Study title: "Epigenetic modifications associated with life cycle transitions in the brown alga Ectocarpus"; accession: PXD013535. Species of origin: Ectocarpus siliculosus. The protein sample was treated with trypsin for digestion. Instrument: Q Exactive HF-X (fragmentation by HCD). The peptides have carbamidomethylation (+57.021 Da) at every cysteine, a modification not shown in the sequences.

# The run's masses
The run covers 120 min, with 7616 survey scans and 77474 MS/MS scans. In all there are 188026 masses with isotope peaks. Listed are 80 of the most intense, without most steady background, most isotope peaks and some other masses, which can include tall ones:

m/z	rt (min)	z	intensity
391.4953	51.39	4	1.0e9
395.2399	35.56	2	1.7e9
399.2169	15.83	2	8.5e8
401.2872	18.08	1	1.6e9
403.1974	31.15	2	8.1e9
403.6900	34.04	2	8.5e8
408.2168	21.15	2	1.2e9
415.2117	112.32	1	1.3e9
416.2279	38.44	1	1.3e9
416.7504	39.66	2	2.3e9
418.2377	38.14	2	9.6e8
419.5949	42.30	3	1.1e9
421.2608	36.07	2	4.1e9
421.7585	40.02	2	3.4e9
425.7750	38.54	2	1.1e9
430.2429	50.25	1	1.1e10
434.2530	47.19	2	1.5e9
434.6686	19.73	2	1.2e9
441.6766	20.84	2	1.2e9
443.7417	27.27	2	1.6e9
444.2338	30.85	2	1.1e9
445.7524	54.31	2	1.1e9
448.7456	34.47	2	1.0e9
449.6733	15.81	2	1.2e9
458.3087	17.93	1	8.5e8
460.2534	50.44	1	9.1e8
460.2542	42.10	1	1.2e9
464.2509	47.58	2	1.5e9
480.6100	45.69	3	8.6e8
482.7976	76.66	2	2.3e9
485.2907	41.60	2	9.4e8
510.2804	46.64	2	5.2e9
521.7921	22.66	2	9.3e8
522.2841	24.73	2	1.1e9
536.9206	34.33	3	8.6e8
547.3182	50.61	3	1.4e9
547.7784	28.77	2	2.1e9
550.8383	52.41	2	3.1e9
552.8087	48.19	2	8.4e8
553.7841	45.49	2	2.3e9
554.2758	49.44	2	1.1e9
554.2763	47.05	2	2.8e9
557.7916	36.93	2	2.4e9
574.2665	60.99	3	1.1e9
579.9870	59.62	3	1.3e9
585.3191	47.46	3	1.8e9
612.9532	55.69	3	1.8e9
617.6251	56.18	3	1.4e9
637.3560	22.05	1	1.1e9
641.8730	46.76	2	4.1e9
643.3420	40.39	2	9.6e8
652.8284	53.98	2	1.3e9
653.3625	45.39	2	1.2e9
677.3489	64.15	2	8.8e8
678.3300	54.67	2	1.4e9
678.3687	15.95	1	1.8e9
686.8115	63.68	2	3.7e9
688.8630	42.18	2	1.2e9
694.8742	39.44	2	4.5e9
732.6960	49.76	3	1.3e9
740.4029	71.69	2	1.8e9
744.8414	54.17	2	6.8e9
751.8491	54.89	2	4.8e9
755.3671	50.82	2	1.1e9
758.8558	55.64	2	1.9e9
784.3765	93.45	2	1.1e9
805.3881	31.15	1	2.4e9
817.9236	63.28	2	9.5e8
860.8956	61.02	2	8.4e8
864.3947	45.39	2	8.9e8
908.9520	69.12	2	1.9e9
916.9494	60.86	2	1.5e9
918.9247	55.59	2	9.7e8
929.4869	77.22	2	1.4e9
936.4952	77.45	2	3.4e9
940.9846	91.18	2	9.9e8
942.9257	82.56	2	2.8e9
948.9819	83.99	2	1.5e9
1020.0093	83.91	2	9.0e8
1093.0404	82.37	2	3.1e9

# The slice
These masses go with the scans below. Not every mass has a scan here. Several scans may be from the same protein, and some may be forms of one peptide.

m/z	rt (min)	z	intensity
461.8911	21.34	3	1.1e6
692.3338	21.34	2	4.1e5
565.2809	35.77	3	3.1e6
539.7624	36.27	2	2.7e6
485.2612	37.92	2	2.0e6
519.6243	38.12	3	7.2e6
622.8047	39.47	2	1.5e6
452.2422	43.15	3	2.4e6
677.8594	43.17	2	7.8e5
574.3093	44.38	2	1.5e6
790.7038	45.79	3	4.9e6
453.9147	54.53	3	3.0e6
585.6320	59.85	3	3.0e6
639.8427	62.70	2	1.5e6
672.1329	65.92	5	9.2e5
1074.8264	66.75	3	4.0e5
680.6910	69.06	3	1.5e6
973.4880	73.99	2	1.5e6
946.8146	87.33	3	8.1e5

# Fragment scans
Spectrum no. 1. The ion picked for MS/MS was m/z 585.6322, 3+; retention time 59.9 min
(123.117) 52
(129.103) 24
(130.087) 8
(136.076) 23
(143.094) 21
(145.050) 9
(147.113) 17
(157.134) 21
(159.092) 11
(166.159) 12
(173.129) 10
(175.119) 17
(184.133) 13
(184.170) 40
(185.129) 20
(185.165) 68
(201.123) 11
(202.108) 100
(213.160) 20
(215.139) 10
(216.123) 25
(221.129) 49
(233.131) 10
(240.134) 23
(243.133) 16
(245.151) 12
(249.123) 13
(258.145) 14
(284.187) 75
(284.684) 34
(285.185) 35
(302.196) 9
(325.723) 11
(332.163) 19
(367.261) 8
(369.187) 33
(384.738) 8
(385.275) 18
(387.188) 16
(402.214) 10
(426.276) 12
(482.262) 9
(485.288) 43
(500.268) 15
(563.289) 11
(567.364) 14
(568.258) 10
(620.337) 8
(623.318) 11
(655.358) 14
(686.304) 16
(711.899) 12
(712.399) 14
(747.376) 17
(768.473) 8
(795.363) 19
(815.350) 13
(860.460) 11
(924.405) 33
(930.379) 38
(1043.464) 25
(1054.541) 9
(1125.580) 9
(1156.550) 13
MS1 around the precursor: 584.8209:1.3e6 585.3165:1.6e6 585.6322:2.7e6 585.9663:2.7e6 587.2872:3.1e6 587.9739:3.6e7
Fragment ions: 129.10 (y1-H2O) | 130.09 (y1-NH3) | 147.11 (y1) | 185.17 (a2) | 213.16 (b2) | 686.30 (y6) | 815.35 (y7) | 930.38 (y8) | 1043.46 (y9) | 1156.55 (y10)
Putative IDs:
* VLGSLELIDEGETDHK - 90%
Looks chimeric with: IAM(+15.99)LAIAGHLTQQNTR [z=3] - 175.12 (y1) | 185.13 (b2) | 332.16 (b3) | 747.38 (y6) | 860.46 (y7) | 1054.54 (y9) | 1125.58 (y10)

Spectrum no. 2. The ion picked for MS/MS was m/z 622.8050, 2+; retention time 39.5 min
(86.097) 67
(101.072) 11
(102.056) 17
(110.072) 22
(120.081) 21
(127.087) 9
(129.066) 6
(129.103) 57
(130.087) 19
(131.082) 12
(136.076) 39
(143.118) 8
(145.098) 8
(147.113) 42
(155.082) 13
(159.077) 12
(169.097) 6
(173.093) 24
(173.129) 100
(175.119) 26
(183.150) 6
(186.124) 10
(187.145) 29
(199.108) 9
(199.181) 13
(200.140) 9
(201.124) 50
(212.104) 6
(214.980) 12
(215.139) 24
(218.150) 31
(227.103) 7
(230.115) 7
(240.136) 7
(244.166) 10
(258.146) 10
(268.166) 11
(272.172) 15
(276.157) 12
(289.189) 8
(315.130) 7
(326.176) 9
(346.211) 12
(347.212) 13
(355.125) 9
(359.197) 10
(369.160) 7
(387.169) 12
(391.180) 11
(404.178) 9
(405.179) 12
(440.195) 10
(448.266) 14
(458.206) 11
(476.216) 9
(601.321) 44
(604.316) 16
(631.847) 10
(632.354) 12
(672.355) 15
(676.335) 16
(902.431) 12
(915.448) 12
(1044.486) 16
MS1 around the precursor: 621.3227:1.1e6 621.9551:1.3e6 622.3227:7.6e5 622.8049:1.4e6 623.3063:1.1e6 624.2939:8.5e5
Fragment ions: 86.10 (immonium L/I) | 101.07 (immonium Q) | 102.06 (immonium E) | 129.10 (y1-H2O) | 130.09 (y1-NH3) | 147.11 (y1) | 173.13 (a2) | 201.12 (b2) | 258.15 (y2-H2O) | 276.16 (y2) | 315.13 (internal-DQA) | 391.18 (y3) | 601.32 (y5) | 672.36 (y6) | 915.45 (y8) | 1044.49 (y9)
Putative IDs:
* SLEDQAPIDEK - 99%

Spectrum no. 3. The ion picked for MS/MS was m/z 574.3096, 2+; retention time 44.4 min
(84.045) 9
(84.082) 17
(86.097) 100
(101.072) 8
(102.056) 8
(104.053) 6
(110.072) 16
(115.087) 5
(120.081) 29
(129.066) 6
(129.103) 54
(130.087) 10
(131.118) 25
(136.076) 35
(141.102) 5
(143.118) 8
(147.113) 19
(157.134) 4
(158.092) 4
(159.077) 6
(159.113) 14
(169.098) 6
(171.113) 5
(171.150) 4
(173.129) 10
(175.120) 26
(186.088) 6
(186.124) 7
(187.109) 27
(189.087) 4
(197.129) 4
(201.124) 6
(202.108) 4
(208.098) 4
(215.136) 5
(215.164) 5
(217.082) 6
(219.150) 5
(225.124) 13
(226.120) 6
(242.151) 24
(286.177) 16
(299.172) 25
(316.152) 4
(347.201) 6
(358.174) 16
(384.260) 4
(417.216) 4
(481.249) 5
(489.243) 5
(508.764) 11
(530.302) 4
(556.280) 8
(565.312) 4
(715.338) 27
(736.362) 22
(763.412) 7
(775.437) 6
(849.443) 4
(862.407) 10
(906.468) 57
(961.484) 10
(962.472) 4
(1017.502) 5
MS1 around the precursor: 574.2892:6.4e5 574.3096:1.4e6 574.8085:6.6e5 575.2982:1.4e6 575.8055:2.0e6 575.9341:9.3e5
Fragment ions: 84.05 (immonium E-H2O) | 86.10 (immonium L/I) | 101.07 (immonium Q) | 102.06 (immonium E) | 136.08 (immonium Y) | 143.12 (internal-GL-CO) | 158.09 (y1-NH3) | 171.11 (internal-GL) | 175.12 (y1) | 186.09 (internal-QG) | 225.12 (b2-NH3) | 242.15 (b2) | 299.17 (b3) | 347.20 (y3) | 508.76 (y9-H2O++) | 556.28 (y5-NH3) | 565.31 (p-H2O++) | 736.36 (y6) | 849.44 (y7) | 906.47 (y8) | 1017.50 (y9-NH3)
Putative IDs:
* IQGLYPEATR - 99%
Looks chimeric with: SVVFPEAENR [z=2] - 187.11 (b2) | 286.18 (b3) | 489.24 (y4) | 715.34 (y6) | 862.41 (y7)

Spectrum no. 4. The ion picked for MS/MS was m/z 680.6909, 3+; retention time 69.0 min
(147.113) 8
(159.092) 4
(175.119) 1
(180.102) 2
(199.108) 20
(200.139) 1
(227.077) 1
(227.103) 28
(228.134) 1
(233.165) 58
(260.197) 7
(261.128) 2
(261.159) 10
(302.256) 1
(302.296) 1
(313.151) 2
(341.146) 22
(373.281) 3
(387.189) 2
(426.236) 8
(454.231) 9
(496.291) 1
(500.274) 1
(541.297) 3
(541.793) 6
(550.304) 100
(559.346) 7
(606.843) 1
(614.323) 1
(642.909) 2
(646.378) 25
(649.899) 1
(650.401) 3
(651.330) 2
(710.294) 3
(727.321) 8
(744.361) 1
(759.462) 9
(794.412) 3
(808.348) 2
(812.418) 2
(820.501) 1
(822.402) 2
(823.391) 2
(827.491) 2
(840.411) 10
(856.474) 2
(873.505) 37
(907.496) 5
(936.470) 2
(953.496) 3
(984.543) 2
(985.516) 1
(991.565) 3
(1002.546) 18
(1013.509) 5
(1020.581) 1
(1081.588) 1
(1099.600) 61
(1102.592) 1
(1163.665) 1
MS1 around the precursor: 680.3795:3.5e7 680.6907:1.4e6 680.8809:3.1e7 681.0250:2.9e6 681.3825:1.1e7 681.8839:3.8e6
Fragment ions: none made
Putative IDs: unknown
Seems to contain ions of: FIPENISGEILK [z=2] - 147.11 (y1) | 260.20 (y2) | 261.16 (b2) | 373.28 (y3) | 559.35 (y5) | 646.38 (y6) | 759.46 (y7) | 873.51 (y8) | 1002.55 (y9) | 1099.60 (y10)

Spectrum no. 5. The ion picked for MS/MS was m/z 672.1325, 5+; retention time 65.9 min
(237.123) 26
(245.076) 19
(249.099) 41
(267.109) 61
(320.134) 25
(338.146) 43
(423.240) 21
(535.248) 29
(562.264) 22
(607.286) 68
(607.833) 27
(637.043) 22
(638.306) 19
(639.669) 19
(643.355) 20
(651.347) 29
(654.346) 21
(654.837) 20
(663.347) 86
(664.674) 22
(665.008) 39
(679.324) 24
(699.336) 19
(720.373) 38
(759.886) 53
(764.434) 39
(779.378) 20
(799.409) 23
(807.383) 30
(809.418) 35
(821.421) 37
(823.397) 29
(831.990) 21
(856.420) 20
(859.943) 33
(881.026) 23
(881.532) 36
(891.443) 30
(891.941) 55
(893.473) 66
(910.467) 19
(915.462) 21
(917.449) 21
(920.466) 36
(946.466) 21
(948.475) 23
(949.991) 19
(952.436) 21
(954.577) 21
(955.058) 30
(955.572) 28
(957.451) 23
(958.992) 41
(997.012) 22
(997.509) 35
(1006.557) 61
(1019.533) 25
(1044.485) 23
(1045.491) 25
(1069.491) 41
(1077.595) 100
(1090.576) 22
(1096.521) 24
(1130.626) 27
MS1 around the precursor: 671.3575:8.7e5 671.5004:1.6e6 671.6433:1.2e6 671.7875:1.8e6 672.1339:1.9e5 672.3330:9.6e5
Fragment ions: 639.67 (y17+++) | 679.32 (y5) | 759.89 (y13++) | 807.38 (y6) | 809.42 (y14++) | 859.94 (y15++) | 910.47 (y16++) | 920.47 (y7) | 949.99 (y17-H2O++) | 958.99 (y17++) | 1019.53 (y8) | 1090.58 (y9)
Putative IDs:
* TSDGKPPNSLAQDEPTTVDEALAVIQHTHER - 90%

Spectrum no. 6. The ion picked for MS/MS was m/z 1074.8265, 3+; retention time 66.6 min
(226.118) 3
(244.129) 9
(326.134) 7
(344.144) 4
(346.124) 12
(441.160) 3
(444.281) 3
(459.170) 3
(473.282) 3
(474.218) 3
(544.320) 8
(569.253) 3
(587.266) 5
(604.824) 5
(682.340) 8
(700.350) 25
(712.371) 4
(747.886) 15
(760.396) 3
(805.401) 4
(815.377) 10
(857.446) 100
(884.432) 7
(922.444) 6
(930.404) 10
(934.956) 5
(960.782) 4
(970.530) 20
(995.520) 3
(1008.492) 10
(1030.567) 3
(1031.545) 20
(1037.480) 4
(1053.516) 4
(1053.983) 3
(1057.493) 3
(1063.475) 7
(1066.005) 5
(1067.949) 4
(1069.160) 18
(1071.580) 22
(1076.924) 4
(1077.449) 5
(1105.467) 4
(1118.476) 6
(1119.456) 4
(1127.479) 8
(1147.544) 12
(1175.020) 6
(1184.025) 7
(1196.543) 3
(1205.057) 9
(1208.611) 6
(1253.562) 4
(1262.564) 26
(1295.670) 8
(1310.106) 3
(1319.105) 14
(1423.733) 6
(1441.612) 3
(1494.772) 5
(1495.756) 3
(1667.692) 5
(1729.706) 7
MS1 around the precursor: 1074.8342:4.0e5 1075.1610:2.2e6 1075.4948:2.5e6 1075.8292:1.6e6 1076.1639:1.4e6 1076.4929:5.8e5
Fragment ions: none made
Putative IDs: no peptide assigned

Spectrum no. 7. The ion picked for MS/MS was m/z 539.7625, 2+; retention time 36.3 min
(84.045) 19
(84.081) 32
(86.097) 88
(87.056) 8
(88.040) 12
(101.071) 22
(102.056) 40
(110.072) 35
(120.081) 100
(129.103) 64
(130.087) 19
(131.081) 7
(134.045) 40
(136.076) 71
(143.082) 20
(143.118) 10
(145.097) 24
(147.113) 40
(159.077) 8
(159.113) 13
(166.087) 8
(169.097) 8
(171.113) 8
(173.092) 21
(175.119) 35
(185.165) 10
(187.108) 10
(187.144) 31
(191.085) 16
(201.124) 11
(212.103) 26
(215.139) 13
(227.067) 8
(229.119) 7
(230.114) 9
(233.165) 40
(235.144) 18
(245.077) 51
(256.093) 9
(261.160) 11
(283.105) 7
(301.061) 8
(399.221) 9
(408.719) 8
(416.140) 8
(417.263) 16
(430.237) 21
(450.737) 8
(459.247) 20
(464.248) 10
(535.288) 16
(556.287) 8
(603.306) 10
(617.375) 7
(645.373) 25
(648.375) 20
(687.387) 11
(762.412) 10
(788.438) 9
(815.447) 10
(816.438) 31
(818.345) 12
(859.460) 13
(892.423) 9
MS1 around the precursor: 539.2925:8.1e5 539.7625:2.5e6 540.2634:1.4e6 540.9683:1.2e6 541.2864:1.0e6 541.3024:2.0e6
Fragment ions: none made
Putative IDs: no peptide assigned

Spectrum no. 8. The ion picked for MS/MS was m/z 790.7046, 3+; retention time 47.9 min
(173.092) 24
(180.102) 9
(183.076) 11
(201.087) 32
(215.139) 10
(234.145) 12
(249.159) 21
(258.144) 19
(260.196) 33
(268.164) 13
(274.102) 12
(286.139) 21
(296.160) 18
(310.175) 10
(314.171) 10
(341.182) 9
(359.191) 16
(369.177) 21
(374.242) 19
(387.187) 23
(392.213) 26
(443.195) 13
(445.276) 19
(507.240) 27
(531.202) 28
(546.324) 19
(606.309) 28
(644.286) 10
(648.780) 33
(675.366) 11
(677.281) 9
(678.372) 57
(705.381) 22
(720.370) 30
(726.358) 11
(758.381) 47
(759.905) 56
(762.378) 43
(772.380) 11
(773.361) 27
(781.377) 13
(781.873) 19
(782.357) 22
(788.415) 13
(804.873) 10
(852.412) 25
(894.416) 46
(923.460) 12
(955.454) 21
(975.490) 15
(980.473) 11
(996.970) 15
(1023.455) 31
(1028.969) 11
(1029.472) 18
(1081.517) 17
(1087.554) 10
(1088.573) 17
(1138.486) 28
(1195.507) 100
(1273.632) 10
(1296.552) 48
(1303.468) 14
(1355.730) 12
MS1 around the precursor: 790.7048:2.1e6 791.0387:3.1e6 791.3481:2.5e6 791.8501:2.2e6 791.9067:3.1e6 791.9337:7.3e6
Fragment ions: none made
Putative IDs: no reliable match

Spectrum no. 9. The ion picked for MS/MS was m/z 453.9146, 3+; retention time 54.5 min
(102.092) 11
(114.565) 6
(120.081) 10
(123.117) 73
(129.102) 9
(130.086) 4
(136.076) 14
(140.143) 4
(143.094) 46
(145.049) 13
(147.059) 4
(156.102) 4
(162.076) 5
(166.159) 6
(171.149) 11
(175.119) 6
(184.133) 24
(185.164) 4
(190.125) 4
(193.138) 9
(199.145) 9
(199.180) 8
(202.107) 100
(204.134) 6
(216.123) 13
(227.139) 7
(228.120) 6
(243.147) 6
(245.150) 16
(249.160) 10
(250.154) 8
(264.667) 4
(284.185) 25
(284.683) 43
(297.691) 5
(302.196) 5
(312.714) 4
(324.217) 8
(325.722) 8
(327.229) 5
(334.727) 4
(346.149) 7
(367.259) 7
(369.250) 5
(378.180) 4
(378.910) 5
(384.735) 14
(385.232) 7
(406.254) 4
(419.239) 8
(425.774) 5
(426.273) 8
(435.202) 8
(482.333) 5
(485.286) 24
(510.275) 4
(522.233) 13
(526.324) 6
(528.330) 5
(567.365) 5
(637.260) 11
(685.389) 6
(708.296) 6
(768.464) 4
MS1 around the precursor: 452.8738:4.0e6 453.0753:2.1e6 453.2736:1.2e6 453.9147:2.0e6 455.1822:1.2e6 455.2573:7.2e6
Fragment ions: none made
Putative IDs: no peptide assigned

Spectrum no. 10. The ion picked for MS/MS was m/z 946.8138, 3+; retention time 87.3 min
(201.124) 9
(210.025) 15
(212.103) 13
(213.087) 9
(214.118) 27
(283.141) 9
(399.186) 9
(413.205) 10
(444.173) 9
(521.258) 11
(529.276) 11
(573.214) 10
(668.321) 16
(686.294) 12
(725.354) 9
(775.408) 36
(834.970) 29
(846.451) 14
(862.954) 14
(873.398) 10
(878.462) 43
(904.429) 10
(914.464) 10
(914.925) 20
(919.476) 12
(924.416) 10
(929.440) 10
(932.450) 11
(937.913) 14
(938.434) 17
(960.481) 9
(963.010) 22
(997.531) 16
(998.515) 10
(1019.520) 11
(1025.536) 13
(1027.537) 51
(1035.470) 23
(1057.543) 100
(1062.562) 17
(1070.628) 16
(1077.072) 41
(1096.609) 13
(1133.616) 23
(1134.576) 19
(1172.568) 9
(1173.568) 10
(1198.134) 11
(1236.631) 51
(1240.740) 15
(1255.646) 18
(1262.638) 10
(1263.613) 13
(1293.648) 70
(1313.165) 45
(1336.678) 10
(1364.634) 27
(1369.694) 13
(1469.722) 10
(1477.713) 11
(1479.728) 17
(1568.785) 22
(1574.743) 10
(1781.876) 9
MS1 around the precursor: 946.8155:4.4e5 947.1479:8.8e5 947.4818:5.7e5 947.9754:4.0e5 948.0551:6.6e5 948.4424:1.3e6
Fragment ions: 201.12 (internal-SI) | 212.10 (internal-PN) | 213.09 (internal-DP) | 214.12 (b2) | 283.14 (internal-PNA) | 413.21 (internal-PSLD) | 444.17 (b4) | 529.28 (y9++) | 573.21 (b5) | 686.29 (b6) | 725.35 (b13-NH3++) | 775.41 (y6) | 846.45 (y7) | 862.95 (y15++) | 960.48 (y8) | 963.01 (y17++) | 1027.54 (y18++) | 1057.54 (y9) | 1077.07 (y19++) | 1133.62 (y20++) | 1172.57 (y10) | 1173.57 (y10 isotope) | 1198.13 (y21++) | 1255.65 (y22++) | 1313.17 (y23++) | 1369.69 (b12) | 1469.72 (y13) | 1568.79 (y14) | 1781.88 (b16)
Putative IDs:
* NVDDELVESIRVPSLDPNAPEVFQR - 99%

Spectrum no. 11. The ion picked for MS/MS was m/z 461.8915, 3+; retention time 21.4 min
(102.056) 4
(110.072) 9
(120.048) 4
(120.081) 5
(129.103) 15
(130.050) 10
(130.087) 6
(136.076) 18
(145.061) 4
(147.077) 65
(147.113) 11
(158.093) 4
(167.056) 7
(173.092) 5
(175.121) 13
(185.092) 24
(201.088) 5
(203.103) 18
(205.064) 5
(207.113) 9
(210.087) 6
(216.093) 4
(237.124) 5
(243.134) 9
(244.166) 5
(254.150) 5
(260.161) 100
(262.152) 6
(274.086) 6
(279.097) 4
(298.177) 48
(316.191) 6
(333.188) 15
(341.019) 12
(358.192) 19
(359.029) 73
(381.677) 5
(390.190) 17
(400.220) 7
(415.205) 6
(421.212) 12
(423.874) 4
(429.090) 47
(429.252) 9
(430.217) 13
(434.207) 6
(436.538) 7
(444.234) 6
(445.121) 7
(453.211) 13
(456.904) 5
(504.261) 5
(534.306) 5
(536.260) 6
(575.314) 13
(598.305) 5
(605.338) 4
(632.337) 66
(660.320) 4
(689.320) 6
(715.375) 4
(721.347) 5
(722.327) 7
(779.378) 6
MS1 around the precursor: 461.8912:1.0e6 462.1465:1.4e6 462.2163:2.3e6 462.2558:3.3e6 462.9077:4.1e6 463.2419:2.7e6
Fragment ions: 110.07 (immonium H) | 136.08 (immonium Y) | 158.09 (y1-NH3) | 175.12 (y1) | 423.87 (y11+++) | 504.26 (y9-CH4SO++) | 534.31 (y4-CH4SO) | 536.26 (y9++) | 598.31 (y4) | 605.34 (y5-CH4SO)
Putative IDs:
* NPTHAGHAYLM(+15.99)R - 90%

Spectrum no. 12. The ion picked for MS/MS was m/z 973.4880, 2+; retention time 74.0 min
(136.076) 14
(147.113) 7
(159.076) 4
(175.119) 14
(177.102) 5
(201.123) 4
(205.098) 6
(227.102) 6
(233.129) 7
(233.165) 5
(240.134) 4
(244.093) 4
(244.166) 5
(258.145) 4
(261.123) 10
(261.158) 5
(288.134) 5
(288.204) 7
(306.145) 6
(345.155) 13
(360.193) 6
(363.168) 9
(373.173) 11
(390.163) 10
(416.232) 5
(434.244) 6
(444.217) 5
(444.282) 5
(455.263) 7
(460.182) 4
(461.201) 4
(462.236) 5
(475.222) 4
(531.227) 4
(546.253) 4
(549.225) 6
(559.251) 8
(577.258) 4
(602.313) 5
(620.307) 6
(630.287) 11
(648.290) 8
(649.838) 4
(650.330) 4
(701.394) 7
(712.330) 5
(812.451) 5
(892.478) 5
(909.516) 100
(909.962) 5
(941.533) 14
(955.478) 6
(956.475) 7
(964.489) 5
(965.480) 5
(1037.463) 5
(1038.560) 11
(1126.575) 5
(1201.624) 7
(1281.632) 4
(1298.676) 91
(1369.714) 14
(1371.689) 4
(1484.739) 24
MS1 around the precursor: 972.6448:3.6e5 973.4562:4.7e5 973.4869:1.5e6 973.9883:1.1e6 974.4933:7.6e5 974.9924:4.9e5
Fragment ions: 136.08 (immonium Y) | 159.08 (internal-TG) | 175.12 (y1) | 177.10 (a2) | 205.10 (b2) | 227.10 (internal-EP) | 233.13 (internal-PY-CO) | 240.13 (internal-TGV-H2O) | 258.15 (internal-TGV) | 261.12 (internal-PY) | 288.13 (b3-H2O) | 288.20 (y2) | 306.15 (b3) | 345.16 (b4-H2O) | 363.17 (b4) | 373.17 (internal-TGVD) | 434.24 (a5) | 461.20 (internal-APYE) | 462.24 (b5) | 559.25 (b6-H2O) | 577.26 (b6) | 630.29 (b7-H2O) | 649.84 (y11++) | 909.52 (y8) | 964.49 (p-H2O++) | 1037.46 (b10) | 1038.56 (y9) | 1201.62 (y10) | 1298.68 (y11) | 1369.71 (y12) | 1484.74 (y13)
Putative IDs:
* GFTGVDAPYEPPLNAELR - 99%

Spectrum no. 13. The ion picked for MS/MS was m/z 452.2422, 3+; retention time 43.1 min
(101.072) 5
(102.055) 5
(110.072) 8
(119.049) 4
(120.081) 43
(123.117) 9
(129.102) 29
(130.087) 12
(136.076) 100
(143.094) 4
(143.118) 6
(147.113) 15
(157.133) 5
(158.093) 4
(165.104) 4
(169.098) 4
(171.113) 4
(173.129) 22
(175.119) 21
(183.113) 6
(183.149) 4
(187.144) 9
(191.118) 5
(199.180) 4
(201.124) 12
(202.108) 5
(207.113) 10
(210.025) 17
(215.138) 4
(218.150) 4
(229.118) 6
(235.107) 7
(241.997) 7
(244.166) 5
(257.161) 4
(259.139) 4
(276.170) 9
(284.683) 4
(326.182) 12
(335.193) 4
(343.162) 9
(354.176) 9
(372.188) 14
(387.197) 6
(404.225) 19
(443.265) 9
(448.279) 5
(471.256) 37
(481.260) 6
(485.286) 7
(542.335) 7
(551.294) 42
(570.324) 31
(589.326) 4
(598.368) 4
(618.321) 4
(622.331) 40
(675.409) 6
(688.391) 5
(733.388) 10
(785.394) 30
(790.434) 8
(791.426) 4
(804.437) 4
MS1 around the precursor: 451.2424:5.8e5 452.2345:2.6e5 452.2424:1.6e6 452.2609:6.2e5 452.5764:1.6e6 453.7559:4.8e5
Fragment ions: 101.07 (immonium Q) | 120.08 (b3-H2O++) | 136.08 (immonium Y) | 158.09 (y1-NH3) | 169.10 (b2-NH3) | 175.12 (y1) | 207.11 (internal-YA-CO) | 235.11 (internal-YA) | 257.16 (b3) | 259.14 (y2-NH3) | 276.17 (y2) | 354.18 (b4-H2O) | 372.19 (b4) | 387.20 (y3-NH3) | 404.23 (y3) | 471.26 (b5) | 551.29 (y4) | 570.32 (b6) | 622.33 (y5) | 733.39 (b7) | 785.39 (y6)
Putative IDs:
* KGADVVYAFQTR - 99%
Looks chimeric with: LDNILSTK [z=2] - 147.11 (y1) | 229.12 (b2) | 335.19 (y3) | 343.16 (b3) | 448.28 (y4) | 675.41 (y6) | 790.43 (y7)

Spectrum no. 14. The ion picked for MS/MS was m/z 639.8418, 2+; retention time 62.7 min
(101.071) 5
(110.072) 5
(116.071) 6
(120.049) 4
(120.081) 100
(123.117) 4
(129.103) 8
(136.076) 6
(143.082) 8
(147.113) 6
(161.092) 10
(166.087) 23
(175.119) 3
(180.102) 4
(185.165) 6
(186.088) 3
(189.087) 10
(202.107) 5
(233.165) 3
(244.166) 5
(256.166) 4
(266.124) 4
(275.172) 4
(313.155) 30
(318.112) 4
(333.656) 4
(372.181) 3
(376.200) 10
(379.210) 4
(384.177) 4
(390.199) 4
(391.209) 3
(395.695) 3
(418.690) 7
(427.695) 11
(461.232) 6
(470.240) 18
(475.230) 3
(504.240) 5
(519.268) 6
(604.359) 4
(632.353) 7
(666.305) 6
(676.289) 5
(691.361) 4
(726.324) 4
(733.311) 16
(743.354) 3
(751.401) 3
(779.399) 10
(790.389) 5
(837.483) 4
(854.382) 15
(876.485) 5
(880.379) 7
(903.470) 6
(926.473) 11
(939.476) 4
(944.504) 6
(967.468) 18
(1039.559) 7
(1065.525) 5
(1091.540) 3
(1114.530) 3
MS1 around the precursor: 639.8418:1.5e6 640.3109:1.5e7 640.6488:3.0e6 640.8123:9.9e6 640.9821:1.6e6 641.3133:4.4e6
Fragment ions: 120.08 (immonium F) | 129.10 (y1-H2O) | 143.08 (b2) | 147.11 (y1) | 244.17 (y2) | 256.17 (b3) | 876.49 (y8)
Putative IDs:
* AALM(+15.99)AFAETLPK - 55%
* something unlisted - 45%
Looks chimeric with: STM(+15.99)GPVHQIFF [z=2] - 166.09 (y1) | 189.09 (b2) | 313.16 (y2) | 691.36 (y5) | 726.32 (b7) | 854.38 (b8) | 944.50 (y8) | 967.47 (b9) | 1091.54 (y9)

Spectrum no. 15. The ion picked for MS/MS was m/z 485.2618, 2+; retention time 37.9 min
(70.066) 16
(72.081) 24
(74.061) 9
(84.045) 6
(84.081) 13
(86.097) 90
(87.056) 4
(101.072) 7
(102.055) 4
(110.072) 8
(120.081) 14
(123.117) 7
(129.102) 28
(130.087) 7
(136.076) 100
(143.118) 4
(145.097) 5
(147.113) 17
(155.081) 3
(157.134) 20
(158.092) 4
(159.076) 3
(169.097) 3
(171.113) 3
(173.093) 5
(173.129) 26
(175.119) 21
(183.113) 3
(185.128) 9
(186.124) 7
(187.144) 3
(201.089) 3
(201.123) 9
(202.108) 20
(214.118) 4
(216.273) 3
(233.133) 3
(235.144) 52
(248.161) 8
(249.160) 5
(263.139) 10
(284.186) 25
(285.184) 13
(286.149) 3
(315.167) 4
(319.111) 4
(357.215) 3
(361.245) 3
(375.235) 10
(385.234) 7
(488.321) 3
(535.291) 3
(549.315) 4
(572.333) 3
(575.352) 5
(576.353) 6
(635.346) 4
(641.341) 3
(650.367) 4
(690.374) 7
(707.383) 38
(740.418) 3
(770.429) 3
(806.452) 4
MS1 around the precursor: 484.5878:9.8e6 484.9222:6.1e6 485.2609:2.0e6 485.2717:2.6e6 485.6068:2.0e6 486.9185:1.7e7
Fragment ions: 72.08 (immonium V) | 74.06 (immonium T) | 84.05 (immonium Q-NH3) | 101.07 (immonium Q) | 120.08 (immonium F) | 136.08 (immonium Y) | 158.09 (y1-NH3) | 175.12 (y1) | 235.14 (a2) | 263.14 (b2) | 286.15 (y2-NH3) | 549.32 (y4) | 650.37 (y5) | 707.38 (y6) | 806.45 (y7)
Putative IDs:
* YVGTFVQR - 99%
Looks chimeric with: GKNPTTYDSLSIR [z=3] - 186.12 (b2) | 375.24 (y3) | 488.32 (y4) | 575.35 (y5) | 690.37 (y6)

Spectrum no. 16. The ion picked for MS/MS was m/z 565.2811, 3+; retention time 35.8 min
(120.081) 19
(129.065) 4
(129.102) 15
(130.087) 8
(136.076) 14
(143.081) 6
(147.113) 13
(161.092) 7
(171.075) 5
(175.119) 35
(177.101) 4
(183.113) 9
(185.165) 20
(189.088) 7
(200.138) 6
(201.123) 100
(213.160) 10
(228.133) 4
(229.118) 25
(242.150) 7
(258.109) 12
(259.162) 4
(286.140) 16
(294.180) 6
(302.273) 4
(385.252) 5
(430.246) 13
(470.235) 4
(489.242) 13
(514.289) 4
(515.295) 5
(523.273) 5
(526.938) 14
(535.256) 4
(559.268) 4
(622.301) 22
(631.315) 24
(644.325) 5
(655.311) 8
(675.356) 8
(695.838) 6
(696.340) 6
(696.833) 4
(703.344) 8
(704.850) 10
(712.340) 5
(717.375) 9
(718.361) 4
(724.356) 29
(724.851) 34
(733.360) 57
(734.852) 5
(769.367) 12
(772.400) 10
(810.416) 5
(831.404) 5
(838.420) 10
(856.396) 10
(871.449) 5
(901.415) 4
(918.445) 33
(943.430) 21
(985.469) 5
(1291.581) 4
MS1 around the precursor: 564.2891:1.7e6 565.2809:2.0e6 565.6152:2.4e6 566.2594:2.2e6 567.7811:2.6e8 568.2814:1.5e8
Fragment ions: 120.08 (immonium F) | 175.12 (y1) | 201.12 (a2) | 229.12 (b2) | 259.16 (y4++) | 286.14 (b3) | 430.25 (y7++) | 470.24 (y12+++) | 489.24 (y13+++) | 523.27 (y9++) | 526.94 (y14+++) | 631.32 (y11++) | 695.84 (y12-H2O++) | 696.34 (y12-NH3++) | 704.85 (y12++) | 724.36 (y13-H2O++) | 724.85 (y13-NH3++) | 733.36 (y13++)
Putative IDs:
* DLGFSEADRGESVRR - 90%
Looks chimeric with: STSSFSCLSR [z=2] - 189.09 (b2) | 622.30 (y5) | 769.37 (y6) | 856.40 (y7) | 943.43 (y8)

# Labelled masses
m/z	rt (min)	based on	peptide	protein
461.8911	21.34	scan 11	NPTHAGHAYLM(+15.99)R	Similar to 3-phosphoadenosine 5-phosphosulfate synthase 2 isoform 2 (D7G0D3)
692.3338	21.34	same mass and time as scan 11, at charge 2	NPTHAGHAYLM(+15.99)R	Similar to 3-phosphoadenosine 5-phosphosulfate synthase 2 isoform 2 (D7G0D3)
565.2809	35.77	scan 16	DLGFSEADRGESVRR	Similar to 3-phosphoadenosine 5-phosphosulfate synthase 2 isoform 2 (D7G0D3)
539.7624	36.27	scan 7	not assigned	-
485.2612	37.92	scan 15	YVGTFVQR	Predicted hydrolases or acyltransferases (Alpha/beta hydrolase superfamily) (D8LHX5)
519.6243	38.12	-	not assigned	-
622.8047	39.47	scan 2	SLEDQAPIDEK	GPA2
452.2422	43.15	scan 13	KGADVVYAFQTR	Similar to 3-phosphoadenosine 5-phosphosulfate synthase 2 isoform 2 (D7G0D3)
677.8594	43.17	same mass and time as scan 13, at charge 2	KGADVVYAFQTR	Similar to 3-phosphoadenosine 5-phosphosulfate synthase 2 isoform 2 (D7G0D3)
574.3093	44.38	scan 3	IQGLYPEATR	Predicted hydrolases or acyltransferases (Alpha/beta hydrolase superfamily) (D8LHX5)
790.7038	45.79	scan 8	not assigned	-
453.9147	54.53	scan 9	not assigned	-
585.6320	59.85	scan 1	VLGSLELIDEGETDHK	Similar to 3-phosphoadenosine 5-phosphosulfate synthase 2 isoform 2 (D7G0D3)
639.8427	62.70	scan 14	AALM(+15.99)AFAETLPK (uncertain)	Similar to 3-phosphoadenosine 5-phosphosulfate synthase 2 isoform 2 (D7G0D3), if the peptide is right
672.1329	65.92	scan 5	TSDGKPPNSLAQDEPTTVDEALAVIQHTHER	Similar to 3-phosphoadenosine 5-phosphosulfate synthase 2 isoform 2 (D7G0D3)
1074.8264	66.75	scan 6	not assigned	-
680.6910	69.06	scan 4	not assigned	-
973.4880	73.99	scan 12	GFTGVDAPYEPPLNAELR	Similar to 3-phosphoadenosine 5-phosphosulfate synthase 2 isoform 2 (D7G0D3)
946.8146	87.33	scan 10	NVDDELVESIRVPSLDPNAPEVFQR	Predicted hydrolases or acyltransferases (Alpha/beta hydrolase superfamily) (D8LHX5)

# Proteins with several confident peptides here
- Scans 1, 5, 11, 12, 13 and 16: 6 peptides of Similar to 3-phosphoadenosine 5-phosphosulfate synthase 2 isoform 2 (Esi_0040_0074, D7G0D3). These scans cover residues 260-274, 346-363, 611-634, 995-1010 and 1050-1080 of its 1109 residues. Scan 14 may belong here too.
- Scans 3, 10 and 15: 3 peptides of Predicted hydrolases or acyltransferases (Alpha/beta hydrolase superfamily) (Esi_0020_0119, D8LHX5). These scans cover residues 296-303, 332-356 and 398-407 of its 439 residues.